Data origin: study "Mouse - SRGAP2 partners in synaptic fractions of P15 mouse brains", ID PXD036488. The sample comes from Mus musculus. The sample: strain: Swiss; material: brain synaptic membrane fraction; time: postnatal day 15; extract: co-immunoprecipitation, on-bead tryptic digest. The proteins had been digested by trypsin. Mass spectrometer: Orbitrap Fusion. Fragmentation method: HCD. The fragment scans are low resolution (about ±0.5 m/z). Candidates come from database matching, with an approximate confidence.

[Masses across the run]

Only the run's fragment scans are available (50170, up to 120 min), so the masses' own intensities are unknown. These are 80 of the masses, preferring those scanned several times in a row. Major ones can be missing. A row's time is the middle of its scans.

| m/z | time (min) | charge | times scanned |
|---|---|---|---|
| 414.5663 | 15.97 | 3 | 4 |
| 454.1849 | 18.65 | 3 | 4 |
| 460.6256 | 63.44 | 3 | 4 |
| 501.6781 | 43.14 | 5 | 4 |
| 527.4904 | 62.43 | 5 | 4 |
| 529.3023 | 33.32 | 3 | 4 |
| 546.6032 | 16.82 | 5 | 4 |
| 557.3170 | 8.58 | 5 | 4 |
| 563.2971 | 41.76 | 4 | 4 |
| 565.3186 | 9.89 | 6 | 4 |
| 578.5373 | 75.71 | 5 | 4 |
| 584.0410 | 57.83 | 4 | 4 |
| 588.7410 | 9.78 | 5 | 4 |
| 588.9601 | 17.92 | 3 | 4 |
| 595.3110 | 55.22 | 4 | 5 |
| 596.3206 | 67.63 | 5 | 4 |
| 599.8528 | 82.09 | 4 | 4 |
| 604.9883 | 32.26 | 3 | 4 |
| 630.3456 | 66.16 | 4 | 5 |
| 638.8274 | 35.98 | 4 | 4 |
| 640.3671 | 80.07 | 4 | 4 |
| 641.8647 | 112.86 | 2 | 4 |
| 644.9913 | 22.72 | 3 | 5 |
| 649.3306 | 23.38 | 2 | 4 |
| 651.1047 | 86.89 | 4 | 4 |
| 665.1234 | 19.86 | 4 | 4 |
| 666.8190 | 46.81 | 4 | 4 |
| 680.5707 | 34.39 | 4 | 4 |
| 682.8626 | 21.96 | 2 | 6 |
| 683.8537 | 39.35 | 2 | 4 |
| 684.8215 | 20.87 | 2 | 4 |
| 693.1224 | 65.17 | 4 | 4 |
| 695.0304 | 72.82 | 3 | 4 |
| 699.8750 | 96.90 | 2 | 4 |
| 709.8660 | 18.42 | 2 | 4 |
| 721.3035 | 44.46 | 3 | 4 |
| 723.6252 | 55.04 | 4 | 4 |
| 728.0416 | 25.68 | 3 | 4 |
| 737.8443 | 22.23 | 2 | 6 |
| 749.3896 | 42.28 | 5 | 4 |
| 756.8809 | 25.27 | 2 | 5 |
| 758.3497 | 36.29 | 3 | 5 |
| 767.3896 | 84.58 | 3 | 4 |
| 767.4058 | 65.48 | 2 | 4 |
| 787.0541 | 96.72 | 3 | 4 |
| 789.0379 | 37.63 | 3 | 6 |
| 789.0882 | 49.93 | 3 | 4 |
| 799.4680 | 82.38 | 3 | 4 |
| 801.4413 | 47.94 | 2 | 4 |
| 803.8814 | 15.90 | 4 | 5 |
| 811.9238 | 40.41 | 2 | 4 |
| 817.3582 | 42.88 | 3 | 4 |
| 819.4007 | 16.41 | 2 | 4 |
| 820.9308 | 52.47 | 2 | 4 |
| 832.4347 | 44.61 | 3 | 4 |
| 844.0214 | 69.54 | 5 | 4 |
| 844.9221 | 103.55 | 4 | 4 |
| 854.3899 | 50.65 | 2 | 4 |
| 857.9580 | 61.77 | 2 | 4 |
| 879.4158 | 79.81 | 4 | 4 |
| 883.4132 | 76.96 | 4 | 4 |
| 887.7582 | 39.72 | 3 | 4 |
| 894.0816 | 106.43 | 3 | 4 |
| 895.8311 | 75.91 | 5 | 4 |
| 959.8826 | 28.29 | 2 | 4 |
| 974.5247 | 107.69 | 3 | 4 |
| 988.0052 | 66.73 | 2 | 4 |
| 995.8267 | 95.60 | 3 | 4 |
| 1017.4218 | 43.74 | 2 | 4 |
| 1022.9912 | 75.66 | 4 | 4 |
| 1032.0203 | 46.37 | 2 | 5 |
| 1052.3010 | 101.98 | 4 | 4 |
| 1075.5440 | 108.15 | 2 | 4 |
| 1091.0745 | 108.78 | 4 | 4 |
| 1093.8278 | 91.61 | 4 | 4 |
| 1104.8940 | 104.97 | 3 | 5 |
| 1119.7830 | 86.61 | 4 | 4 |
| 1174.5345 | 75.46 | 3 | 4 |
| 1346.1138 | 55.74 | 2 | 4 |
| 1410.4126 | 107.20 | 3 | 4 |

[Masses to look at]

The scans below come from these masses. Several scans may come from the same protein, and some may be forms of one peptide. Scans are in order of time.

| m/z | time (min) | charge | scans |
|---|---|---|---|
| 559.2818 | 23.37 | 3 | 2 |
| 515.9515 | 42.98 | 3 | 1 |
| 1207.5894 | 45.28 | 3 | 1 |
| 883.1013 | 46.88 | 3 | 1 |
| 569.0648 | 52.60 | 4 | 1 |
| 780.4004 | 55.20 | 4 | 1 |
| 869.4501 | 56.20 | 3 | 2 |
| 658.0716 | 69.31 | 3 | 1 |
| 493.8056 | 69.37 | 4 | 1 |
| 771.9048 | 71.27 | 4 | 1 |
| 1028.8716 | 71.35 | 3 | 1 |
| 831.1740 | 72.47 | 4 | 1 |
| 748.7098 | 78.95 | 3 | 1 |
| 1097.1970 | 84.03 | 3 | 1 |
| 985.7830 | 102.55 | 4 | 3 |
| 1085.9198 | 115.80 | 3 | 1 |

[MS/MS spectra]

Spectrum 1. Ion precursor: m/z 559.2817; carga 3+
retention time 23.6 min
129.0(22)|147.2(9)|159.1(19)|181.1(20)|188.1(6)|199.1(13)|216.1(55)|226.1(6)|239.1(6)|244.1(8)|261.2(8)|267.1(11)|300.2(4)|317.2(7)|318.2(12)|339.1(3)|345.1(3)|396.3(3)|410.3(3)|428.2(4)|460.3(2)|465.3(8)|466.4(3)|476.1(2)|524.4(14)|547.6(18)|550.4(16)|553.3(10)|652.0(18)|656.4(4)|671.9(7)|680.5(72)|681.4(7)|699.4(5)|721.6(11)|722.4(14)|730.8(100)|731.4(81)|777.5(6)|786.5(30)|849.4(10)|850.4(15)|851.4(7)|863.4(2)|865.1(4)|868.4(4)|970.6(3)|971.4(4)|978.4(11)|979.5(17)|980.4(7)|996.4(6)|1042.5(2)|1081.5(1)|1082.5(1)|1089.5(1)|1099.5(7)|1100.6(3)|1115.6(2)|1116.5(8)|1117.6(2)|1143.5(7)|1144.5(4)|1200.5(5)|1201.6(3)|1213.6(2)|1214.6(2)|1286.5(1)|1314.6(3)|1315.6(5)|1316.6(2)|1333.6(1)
Best hit: SQTGWPRGVNQFGNK, probability 99%
Identified fragments:
730.8	y13^2+
680.5	y12^2+
216.1	b2
129.0	y1-18
159.1	imm W
652.0	y11^2+
524.4	y14-18^3+
199.1	b2-17
318.2	y3
553.3	precursor-18^3+
147.2	y1
244.1	y2-17
1116.5	y10
465.3	y4
261.2	y2
317.2	b3
1099.5	y10-17
188.1	a2
699.4	b13-18^2+
1100.6	y10-17 isotope
466.4	y4 isotope
1117.6	y10 isotope
863.4	y8

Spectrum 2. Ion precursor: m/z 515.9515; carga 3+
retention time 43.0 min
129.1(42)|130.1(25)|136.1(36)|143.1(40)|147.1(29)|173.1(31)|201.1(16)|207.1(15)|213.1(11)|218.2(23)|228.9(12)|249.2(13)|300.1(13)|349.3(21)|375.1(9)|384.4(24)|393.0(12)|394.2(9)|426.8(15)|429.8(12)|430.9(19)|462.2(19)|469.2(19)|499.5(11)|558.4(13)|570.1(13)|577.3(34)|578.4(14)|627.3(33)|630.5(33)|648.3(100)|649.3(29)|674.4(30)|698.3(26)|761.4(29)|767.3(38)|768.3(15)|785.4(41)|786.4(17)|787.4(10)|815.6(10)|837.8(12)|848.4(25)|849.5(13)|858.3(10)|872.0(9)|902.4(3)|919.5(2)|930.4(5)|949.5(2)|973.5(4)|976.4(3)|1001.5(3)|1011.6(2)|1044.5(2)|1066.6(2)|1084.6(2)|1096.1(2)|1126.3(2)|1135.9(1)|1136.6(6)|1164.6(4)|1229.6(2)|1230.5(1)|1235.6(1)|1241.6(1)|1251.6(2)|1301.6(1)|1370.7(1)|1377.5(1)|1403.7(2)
Best hit: QRAITGASLADIMAK, probability 95%
Identified fragments:
648.3	y6
129.1	y1-18
785.4	b8
143.1	b2^2+
577.3	y5
627.3	b6
147.1	y1
649.3	y6 isotope
761.4	y7
698.3	b7
848.4	y8
384.4	b8-18^2+
218.2	y2
349.3	y3
462.2	y4
469.2	b4
786.4	b8 isotope
201.1	y2-17
578.4	y5 isotope
849.5	y8 isotope
393.0	b8^2+
976.4	y10
902.4	y9-17
919.5	y9
1066.6	b11-18
1084.6	b11

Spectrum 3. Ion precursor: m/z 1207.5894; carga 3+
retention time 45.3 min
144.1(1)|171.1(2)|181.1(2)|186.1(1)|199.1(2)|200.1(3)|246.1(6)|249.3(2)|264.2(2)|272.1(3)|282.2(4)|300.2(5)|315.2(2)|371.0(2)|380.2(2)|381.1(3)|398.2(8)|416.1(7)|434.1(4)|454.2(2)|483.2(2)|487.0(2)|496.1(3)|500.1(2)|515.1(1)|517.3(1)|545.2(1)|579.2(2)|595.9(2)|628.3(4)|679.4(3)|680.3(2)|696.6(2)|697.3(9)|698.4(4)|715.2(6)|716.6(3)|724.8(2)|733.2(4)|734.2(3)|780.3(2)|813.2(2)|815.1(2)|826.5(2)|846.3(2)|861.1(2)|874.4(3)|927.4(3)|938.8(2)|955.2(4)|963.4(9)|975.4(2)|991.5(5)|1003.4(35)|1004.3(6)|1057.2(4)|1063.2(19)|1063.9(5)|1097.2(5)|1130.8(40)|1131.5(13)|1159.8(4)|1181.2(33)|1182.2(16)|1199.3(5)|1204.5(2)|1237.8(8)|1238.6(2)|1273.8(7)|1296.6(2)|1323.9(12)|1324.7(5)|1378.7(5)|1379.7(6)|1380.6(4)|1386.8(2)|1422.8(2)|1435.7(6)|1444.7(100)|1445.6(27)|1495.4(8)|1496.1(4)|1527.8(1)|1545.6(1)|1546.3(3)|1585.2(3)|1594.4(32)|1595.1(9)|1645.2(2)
Best hit: no peptide assigned

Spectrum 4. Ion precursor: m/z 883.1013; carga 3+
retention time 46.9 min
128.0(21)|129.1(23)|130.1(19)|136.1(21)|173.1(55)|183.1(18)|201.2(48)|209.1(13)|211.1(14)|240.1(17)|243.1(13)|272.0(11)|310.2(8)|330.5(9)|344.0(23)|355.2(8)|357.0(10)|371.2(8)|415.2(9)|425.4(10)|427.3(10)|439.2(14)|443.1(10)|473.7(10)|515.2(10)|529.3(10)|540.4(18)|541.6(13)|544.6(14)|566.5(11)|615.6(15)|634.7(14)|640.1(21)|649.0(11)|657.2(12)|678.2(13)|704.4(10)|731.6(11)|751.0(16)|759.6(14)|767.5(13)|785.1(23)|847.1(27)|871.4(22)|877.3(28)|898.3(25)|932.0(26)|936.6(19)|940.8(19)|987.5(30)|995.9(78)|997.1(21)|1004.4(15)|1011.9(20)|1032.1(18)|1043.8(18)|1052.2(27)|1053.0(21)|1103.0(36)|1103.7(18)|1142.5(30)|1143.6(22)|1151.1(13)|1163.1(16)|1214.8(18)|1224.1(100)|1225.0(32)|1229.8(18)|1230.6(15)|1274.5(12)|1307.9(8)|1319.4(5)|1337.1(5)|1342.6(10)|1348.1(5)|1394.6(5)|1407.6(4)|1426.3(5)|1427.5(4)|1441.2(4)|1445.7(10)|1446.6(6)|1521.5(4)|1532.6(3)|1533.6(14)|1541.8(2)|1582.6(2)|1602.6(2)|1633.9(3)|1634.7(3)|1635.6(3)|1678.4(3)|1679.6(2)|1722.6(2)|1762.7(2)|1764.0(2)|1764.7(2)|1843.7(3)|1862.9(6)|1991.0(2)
Best hit: no peptide assigned

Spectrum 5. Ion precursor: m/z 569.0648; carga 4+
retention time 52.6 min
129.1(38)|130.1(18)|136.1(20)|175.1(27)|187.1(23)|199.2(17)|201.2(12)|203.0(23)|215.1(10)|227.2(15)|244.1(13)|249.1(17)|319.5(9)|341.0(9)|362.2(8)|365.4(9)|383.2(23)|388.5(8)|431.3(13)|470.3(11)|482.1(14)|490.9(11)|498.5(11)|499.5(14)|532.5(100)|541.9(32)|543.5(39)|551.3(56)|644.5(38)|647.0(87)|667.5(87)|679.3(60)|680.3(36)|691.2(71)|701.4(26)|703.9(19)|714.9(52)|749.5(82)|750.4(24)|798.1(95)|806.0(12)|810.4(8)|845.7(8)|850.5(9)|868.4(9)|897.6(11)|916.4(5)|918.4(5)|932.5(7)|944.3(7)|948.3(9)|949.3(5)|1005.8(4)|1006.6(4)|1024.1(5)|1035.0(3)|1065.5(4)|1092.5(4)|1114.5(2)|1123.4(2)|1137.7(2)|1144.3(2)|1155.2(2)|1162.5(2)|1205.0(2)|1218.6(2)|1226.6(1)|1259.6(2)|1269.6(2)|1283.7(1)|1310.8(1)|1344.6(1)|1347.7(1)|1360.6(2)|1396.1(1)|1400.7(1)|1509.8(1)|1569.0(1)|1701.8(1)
Best hit: RPEPAQPPISDARSDLLAAIR, probability 99%
Identified fragments:
532.5	y15^3+
798.1	y15^2+
749.5	y14^2+
679.3	b6
551.3	b5
543.5	y10^2+
644.5	y12^2+
129.1	a1
175.1	y1
383.2	b3
897.6	y17^2+
1269.6	y12-18
1259.6	b12
1400.7	y13

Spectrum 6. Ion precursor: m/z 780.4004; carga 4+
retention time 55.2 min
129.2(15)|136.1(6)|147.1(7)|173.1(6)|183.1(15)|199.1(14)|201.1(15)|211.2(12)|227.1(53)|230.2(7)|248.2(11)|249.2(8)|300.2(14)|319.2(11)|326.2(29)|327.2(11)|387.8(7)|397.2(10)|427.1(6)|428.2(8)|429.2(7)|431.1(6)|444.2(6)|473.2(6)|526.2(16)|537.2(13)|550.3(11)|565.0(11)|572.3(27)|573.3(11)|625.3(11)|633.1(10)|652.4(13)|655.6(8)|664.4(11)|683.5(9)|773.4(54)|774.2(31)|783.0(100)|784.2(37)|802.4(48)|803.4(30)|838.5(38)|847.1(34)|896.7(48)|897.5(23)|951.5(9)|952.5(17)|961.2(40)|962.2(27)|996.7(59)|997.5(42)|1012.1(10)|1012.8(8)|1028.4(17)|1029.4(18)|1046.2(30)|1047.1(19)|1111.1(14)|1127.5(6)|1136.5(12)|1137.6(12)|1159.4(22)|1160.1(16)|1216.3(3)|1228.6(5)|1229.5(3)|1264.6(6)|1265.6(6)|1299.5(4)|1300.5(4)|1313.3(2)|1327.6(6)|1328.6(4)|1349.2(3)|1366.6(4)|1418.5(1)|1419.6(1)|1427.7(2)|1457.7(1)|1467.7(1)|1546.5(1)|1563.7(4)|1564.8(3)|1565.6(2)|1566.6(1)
Best hit: TEKGLSSVPEVAEVEPTTKADQGLDFAATK, probability 99%
Identified fragments:
996.7	y19^2+
773.4	y22^3+
802.4	b8
896.7	y17^2+
961.2	y18^2+
847.1	y16^2+
1046.2	y20^2+
803.4	b8 isotope
1159.4	y22^2+
1028.4	b10
129.2	y1-18
652.4	y6
537.2	y5
1136.5	y11
248.2	y2
319.2	y3
664.4	b13^2+
633.1	y12^2+
683.5	y13^2+
230.2	y2-18
147.1	y1
1127.5	b11
1327.6	b13
1264.6	y12
1265.6	y12 isotope
1563.7	y15
1328.6	b13 isotope
1564.8	y15 isotope

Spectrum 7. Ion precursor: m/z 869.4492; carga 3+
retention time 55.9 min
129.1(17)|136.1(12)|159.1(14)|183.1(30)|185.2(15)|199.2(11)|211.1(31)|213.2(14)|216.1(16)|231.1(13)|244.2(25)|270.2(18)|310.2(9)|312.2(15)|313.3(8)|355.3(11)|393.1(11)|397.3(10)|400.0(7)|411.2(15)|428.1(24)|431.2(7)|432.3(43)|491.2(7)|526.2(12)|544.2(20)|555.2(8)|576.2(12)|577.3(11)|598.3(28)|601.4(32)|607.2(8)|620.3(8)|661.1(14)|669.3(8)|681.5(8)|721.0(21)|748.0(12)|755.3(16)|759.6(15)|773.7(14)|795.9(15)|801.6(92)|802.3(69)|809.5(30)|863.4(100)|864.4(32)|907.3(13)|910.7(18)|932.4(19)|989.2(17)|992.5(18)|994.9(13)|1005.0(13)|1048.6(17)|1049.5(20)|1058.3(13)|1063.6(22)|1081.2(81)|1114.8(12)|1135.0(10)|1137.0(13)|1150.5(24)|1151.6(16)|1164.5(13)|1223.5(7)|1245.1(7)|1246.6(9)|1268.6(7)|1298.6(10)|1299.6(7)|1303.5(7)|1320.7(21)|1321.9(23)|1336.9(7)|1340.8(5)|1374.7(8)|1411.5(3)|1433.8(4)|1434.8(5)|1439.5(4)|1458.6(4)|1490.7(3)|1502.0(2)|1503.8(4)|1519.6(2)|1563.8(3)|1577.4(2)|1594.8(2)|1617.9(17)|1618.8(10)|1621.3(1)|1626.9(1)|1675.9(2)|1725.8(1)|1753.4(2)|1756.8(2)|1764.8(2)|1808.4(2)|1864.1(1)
Best hit: QSTEPSIVM[+15.9949]PSIGLSAEPPAPKEPK, probability 99%
Identified fragments:
1081.2	y21^2+
432.3	y8^2+
809.5	y16^2+
598.3	y5
244.2	y2
1150.5	y11
428.1	b4-18
1063.6	y10
1320.7	y13
932.4	y18^2+
992.5	y9
1617.9	y16
989.2	y19^2+
129.1	y1-18
216.1	b2
1151.6	y11 isotope
661.1	y13^2+
159.1	b3^2+
1005.0	b20^2+
526.2	b5-17
355.3	y3-18
1618.8	y16 isotope
669.3	y6
1268.6	b12-18
1503.8	y15-17
1433.8	y14
1764.8	y17
1725.8	b17-18

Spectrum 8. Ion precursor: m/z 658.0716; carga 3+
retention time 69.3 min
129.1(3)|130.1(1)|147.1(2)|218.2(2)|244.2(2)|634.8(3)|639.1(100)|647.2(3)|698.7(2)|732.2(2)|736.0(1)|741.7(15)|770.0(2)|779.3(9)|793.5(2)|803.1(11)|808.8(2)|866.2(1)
Best hit: KLFLVQLQEKALFAVPK, probability 90%
Identified fragments:
129.1	y1-18
244.2	y2
147.1	y1

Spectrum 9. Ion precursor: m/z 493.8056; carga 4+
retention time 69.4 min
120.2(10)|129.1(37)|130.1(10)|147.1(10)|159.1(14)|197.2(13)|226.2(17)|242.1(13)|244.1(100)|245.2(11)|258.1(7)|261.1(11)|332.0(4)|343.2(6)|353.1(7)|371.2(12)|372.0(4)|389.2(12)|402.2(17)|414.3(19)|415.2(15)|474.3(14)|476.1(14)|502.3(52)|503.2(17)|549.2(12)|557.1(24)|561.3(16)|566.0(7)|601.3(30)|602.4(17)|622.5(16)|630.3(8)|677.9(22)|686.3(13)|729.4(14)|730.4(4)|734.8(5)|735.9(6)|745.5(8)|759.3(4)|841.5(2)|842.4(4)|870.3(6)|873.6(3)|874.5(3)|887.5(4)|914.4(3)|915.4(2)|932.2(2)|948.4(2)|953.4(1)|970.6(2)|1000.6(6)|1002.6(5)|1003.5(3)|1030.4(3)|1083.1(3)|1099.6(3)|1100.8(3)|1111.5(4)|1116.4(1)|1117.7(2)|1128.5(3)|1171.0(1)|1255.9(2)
Best hit: KLFLVQLQEKALFAVPK, probability 99%
Identified fragments:
244.1	y2
502.3	b4
129.1	y1-18
601.3	b5
677.9	y12-17^2+ or y12-18^2+
414.3	y4
503.2	b4 isotope
226.2	y2-18
561.3	y5
622.5	y11^2+
729.4	b6
474.3	a4
686.3	y12^2+
242.1	b2
371.2	b3-18
389.2	b3
147.1	y1
120.2	imm F
745.5	y7
566.0	y10^2+
343.2	y3
735.9	y13^2+
1002.6	y9
372.0	b3-18 isotope
842.4	b7
730.4	b6 isotope
1099.6	b9
873.6	y8
1003.5	y9 isotope
1100.8	b9 isotope
970.6	b8

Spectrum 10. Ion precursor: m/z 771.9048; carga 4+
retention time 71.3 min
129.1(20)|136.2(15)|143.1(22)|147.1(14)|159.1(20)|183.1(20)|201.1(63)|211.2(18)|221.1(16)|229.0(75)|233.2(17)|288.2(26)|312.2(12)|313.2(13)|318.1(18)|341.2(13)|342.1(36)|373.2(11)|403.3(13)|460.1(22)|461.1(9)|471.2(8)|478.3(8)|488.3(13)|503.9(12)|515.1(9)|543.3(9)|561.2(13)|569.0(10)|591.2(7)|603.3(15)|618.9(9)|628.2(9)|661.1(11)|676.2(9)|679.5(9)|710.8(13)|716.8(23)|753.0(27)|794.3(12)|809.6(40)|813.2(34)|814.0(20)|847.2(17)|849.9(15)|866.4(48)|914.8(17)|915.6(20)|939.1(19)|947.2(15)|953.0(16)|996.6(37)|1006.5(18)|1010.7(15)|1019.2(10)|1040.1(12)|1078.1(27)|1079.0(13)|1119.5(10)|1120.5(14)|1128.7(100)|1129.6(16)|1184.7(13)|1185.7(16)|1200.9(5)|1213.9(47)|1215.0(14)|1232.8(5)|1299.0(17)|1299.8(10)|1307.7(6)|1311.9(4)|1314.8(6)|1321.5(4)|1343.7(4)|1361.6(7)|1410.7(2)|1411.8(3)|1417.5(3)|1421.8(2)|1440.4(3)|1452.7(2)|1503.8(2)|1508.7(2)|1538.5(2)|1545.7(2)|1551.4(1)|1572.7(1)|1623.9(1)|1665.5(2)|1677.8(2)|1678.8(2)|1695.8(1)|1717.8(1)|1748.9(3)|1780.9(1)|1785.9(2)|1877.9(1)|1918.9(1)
Best hit: VELFGLGITYDQASTKELITTKDTSPEK, probability 99%
Identified fragments:
1128.7	y20^2+
229.0	b2
201.1	a2
866.4	y24^3+
1213.9	y22^2+
809.6	y22^3+
996.6	y18^2+
342.1	b3
1078.1	y19^2+
753.0	y20^3+
460.1	y4
129.1	y1-18
939.1	y17^2+
1006.5	y9
1299.0	y24^2+
847.2	y23^3+
953.0	y26^3+
147.1	y1
561.2	y5
1040.1	b19^2+
503.9	y9^2+
373.2	y3
1119.5	y10
543.3	y5-18
461.1	y4 isotope
676.2	y6
471.2	b4-18
1361.6	y12
1343.7	y12-18
1748.9	y16
1678.8	y15 isotope
1677.8	y15

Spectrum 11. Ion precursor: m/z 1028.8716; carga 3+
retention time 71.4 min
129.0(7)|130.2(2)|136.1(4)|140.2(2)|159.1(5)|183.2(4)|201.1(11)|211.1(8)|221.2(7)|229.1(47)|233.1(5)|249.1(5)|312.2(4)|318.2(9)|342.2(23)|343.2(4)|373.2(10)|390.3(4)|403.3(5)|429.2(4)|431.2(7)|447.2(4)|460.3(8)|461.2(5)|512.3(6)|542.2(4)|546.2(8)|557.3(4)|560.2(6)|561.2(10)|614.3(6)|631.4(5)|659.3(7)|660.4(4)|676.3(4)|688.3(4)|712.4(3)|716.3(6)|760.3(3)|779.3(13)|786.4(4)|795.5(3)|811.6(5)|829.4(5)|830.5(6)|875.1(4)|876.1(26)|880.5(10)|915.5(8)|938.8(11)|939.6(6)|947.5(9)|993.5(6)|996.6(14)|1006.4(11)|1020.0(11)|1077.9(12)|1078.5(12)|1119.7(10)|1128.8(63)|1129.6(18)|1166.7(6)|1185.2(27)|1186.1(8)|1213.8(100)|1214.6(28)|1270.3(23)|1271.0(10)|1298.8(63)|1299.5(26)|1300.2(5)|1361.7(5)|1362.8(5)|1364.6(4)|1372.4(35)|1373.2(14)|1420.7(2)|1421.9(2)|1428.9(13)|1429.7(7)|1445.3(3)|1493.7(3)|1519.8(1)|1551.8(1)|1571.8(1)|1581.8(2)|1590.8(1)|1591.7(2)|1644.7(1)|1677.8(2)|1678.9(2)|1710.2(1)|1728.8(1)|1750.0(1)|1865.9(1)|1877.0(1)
The same neutral mass as scan 10, in a different charge state and at about the same time. The peaks in common include that scan's y12, y15, y17^2+, y18^2+, y19^2+, y20^2+, y22^2+ and y24^2+.
Best hit: VELFGLGITYDQASTKELITTKDTSPEK, probability 99%
Identified fragments:
1213.8	y22^2+
1298.8	y24^2+
1128.8	y20^2+
229.1	b2
1372.4	y25^2+
1185.2	y21^2+
876.1	b24^3+
1270.3	y23^2+
342.2	b3
996.6	y18^2+
1428.9	y26^2+
1077.9	y19^2+
1006.4	y9
201.1	a2
938.8	y17^2+
373.2	y3
1119.7	y10 or y20-18^2+
561.2	y5
211.1	b2-18
460.3	y4
546.2	b5
659.3	b6
129.0	y1-18
830.5	y15-18^2+
716.3	b7
1361.7	y12
1362.8	y12 isotope
631.4	a6
829.4	b8
875.1	y16^2+
136.1	imm Y
786.4	y7-18
688.3	a7
676.3	y6
660.4	b6 isotope
1493.7	y27^2+
1677.8	y15
1678.9	y15 isotope
1591.7	y14 isotope
1590.8	y14
1877.0	y17

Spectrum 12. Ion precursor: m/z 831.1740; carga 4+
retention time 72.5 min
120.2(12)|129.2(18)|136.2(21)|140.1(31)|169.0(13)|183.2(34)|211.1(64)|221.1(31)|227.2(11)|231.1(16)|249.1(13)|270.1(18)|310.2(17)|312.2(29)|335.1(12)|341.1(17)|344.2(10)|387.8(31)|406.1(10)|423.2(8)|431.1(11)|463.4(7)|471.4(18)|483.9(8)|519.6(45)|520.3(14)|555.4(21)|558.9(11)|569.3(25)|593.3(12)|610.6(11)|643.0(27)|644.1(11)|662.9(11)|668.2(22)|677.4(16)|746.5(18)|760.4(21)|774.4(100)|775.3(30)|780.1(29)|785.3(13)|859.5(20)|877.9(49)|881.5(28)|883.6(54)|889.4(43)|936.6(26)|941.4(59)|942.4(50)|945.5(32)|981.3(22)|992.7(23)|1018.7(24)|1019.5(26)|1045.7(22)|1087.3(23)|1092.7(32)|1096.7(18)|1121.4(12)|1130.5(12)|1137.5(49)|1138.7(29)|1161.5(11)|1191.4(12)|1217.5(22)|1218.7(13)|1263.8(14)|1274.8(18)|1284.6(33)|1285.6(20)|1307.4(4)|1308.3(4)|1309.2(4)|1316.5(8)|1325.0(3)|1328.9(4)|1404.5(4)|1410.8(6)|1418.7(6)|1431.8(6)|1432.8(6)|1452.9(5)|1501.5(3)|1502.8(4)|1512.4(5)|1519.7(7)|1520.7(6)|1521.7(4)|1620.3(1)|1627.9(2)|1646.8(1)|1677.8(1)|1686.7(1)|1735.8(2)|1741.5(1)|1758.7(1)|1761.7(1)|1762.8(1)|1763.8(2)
Best hit: VSEGPRPFAPVFFQ[+0.9840]SDDKVSLQDPSALATSK, probability 50%; alternatively VSEGPRPFAPVFFQSDDKVSLQDPSALATSK via the M+1 peak, probability 35%; alternatively VSEGPRPFAPVFFQSDDKVSLQ[+0.9840]DPSALATSK, probability 5%; alternatively something unlisted, probability 10%
Identified fragments for the first candidate:
774.4	y8
941.4	b9
1137.5	b11
519.6	b10^2+
889.4	y9
1284.6	b12
1092.7	y20^2+
387.8	y8^2+
775.3	y8 isotope
1138.7	b11 isotope
881.5	y17^2+
643.0	b12^2+
1019.5	y19^2+
569.3	b11^2+
1285.6	b12 isotope
1274.8	b23^2+
471.4	b9^2+
129.2	y1-18
1096.7	b20^2+
677.4	y7
169.0	b2-18
120.2	imm F
1130.5	y11
335.1	y3
1191.4	y22^2+
406.1	y4
1432.8	b13 isotope
1431.8	b13
1762.8	b16

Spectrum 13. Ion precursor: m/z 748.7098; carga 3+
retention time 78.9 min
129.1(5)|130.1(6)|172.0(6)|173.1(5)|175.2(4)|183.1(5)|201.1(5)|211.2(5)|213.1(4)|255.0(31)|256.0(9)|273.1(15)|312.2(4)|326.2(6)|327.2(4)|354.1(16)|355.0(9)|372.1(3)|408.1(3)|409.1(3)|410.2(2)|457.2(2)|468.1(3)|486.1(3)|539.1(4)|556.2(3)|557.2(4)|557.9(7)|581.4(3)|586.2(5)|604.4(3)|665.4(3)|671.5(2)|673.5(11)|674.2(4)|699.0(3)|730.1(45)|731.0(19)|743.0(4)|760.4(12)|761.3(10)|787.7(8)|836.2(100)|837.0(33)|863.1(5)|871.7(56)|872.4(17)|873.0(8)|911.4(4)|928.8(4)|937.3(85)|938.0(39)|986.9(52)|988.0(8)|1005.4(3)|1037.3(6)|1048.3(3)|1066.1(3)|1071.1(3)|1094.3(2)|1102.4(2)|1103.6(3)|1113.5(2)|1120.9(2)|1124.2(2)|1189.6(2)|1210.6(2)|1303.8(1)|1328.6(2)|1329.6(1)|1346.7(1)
Best hit: NGTVMAPDLPEMLDLAGTRSR, probability 99%
Identified fragments:
836.2	y15^2+
937.3	y17^2+
871.7	y16^2+
986.9	y18^2+
730.1	y13^2+
255.0	b3-18
354.1	b4-18
273.1	b3
760.4	y7
673.5	y12^2+
172.0	b2
1037.3	y19^2+
175.2	y1
557.2	b6-17
372.1	b4
556.2	b6-18
486.1	b5-17

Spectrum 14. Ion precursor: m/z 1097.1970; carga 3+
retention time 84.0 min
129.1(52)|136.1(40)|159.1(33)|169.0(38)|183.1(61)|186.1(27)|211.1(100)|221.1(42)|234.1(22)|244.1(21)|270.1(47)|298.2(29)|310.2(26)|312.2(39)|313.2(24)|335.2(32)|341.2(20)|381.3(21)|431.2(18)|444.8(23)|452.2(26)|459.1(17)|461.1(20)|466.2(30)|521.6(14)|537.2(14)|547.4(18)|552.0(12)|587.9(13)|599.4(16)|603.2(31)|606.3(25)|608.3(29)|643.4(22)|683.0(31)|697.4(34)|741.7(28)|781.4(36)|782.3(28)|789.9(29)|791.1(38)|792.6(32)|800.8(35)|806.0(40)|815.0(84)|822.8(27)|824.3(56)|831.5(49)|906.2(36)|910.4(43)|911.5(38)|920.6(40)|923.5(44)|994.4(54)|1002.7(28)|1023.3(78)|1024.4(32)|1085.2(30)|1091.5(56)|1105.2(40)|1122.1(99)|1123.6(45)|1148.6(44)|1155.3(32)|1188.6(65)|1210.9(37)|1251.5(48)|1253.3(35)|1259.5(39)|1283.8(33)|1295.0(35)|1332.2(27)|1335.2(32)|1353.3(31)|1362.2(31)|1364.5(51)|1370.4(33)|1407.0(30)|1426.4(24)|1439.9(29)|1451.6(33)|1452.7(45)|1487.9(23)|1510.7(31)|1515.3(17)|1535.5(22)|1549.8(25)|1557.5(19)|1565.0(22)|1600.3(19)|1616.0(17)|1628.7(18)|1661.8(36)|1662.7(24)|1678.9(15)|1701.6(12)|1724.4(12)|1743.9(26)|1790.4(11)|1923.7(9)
Best hit: GQEHTIDELKQDSFPISLEQAVTDAAMTSK, probability 99%
Identified fragments:
815.0	b14^2+
1023.3	b9
824.3	y8
994.4	y10
1364.5	y13
831.5	y16^2+
1251.5	y12
923.5	y9
1148.6	b20^2+
910.4	b8
781.4	b7
1661.8	y16
1451.6	y14
1024.4	b9 isotope
335.2	y3
683.0	y13^2+
466.2	y4
608.3	y6
789.9	b21^3+
741.7	b13^2+
186.1	b2
452.2	b4
1662.7	y16 isotope
234.1	y2
1628.7	b14
537.2	y5

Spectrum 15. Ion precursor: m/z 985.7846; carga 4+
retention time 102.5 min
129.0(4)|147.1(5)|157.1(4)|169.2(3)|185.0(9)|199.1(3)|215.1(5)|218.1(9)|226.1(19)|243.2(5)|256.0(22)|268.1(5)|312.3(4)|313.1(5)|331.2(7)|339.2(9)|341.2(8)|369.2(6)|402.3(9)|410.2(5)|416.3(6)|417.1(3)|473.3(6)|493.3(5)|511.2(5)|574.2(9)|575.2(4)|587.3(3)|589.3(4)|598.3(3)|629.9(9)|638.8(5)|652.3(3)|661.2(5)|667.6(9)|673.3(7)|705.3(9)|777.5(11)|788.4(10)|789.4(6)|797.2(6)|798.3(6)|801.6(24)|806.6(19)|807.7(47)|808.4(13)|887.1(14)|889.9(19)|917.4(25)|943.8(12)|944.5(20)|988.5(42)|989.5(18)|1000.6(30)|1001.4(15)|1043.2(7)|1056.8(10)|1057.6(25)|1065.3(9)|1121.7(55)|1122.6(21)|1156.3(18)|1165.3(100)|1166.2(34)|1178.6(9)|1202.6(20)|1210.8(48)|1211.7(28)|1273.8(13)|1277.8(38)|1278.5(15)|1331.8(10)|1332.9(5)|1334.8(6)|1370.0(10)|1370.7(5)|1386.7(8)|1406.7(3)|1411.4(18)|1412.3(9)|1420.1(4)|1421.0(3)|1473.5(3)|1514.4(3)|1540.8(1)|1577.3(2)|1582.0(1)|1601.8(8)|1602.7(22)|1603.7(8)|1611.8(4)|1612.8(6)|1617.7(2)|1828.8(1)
Best hit: SSVASPRRLSNVSSSGSINLLESPQLATLAEDVTAALAK, probability 99%
Identified fragments:
1165.3	b23^2+
1121.7	b22^2+
988.5	y10
1277.8	b25^2+
1000.6	b20^2+
917.4	y9
256.0	b3-18
1202.6	y12
806.6	y16^2+
889.9	b26^3+
989.5	y10 isotope
1156.3	b23-18^2+
887.1	b18^2+
1273.8	y13
943.8	b19^2+
788.4	y8
1056.8	b21^2+
1370.0	b27^2+
402.3	y4
667.6	b20^3+
574.2	y6
629.9	b19^3+
218.1	y2
705.3	b21^3+
1386.7	y14
331.2	y3
673.3	y7
789.4	y8 isotope
473.3	y5
313.1	y3-18
511.2	b6-18
157.1	b2-18
129.0	y1-18
575.2	y6 isotope
1420.1	b28^2+
1611.8	y16

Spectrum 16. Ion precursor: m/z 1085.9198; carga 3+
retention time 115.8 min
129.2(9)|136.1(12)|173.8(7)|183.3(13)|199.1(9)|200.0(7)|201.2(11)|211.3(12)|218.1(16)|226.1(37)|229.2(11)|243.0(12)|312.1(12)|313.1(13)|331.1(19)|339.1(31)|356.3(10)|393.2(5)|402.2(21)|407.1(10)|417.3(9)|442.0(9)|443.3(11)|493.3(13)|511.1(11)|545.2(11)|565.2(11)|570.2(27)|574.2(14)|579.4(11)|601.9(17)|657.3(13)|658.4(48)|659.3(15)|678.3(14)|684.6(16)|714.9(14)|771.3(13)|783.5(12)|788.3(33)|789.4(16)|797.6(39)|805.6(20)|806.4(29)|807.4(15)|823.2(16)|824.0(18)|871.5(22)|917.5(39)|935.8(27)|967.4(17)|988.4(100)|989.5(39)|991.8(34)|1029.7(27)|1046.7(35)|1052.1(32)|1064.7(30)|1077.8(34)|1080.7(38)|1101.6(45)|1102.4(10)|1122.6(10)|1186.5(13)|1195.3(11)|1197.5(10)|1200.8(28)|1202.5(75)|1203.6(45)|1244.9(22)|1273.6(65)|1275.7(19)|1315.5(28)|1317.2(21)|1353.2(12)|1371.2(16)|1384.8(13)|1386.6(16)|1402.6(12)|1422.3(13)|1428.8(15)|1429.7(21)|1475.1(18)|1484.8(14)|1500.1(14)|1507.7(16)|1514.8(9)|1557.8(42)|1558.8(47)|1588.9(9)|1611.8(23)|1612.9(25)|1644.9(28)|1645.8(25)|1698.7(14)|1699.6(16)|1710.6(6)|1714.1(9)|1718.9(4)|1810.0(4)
Against scan 15, the neutral mass is about 684.37 Da lighter. The peaks in common include scan 15's y6, y8, y9, y10, y13, y14, y16 and y16^2+. Moved by the same mass, divided by the ion's charge: that scan's b20^2+ to 658.4 (b13^2+ here), b21^2+ to 714.9 (b14^2+ here), b23^2+ to 823.2 (b16^2+ here), b25^2+ to 935.8 (b18^2+ here), b28^2+ to 1077.8 (b21^2+ here).
Best hit: RLSNVSSSGSINLLESPQLATLAEDVTAALAK, probability 99%
Identified fragments:
988.4	y10
1202.5	y12 or b12
1273.6	y13
658.4	b13^2+
1558.8	b15 isotope
1101.6	y11
1557.8	b15
989.5	y10 isotope
797.6	y16-18^2+
917.5	y9
991.8	b19^2+
1077.8	b21^2+
788.3	y8
339.1	b3-18
806.4	y16^2+
1315.5	b13
1644.9	b16
935.8	b18^2+
570.2	b5
1645.8	b16 isotope
1612.9	y16 isotope
1611.8	y16
871.5	b17^2+ or b9-17
402.2	y4
331.1	y3
601.9	b12^2+ or y12^2+
789.4	y8 isotope
1699.6	y17 isotope
218.1	y2
1386.6	y14
823.2	b16^2+
1428.8	b14
1698.7	y17
574.2	y6
714.9	b14^2+
313.1	y3-18
771.3	y8-17
657.3	b6
1102.4	y11 isotope
1514.8	y15
1810.0	y18-18

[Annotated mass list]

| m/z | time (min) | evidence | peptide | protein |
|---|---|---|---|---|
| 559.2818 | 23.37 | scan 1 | SQTGWPRGVNQFGNK | Nudt21 |
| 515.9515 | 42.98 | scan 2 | QRAITGASLADIMAK | Rpl24 |
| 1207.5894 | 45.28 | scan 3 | not assigned | - |
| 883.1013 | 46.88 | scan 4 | not assigned | - |
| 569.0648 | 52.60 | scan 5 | RPEPAQPPISDARSDLLAAIR | Wasf3 |
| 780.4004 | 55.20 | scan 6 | TEKGLSSVPEVAEVEPTTKADQGLDFAATK | Map2 |
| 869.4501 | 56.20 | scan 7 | QSTEPSIVM[+15.9949]PSIGLSAEPPAPKEPK | Map2 |
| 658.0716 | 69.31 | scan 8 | KLFLVQLQEKALFAVPK | Nudt21 |
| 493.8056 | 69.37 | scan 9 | KLFLVQLQEKALFAVPK | Nudt21 |
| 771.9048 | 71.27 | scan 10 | VELFGLGITYDQASTKELITTKDTSPEK | Map2 |
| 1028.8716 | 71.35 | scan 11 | VELFGLGITYDQASTKELITTKDTSPEK | Map2 |
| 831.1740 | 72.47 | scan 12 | VSEGPRPFAPVFFQ[+0.9840]SDDKVSLQDPSALATSK (modification uncertain) | Map2 |
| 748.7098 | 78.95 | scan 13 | NGTVMAPDLPEMLDLAGTRSR | Map2 |
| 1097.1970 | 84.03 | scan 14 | GQEHTIDELKQDSFPISLEQAVTDAAMTSK | Map2 |
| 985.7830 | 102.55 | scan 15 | SSVASPRRLSNVSSSGSINLLESPQLATLAEDVTAALAK | Map2 |
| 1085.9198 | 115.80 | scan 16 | RLSNVSSSGSINLLESPQLATLAEDVTAALAK | Map2 |

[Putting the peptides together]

- Scans 1, 8 and 9: 2 peptides of Cleavage and polyadenylation specificity factor subunit 5 (Nudt21, Q9CQF3). These scans cover residues 9-23 and 173-189 of its 227 residues.
- Scans 6, 7, 10, 11, 12, 13, 14, 15 and 16: 8 peptides of Microtubule-associated protein 2 (Map2, P20357). These scans cover residues 237-261, 332-362, 484-513, 800-820, 989-1046 and 1787-1825 of its 1828 residues.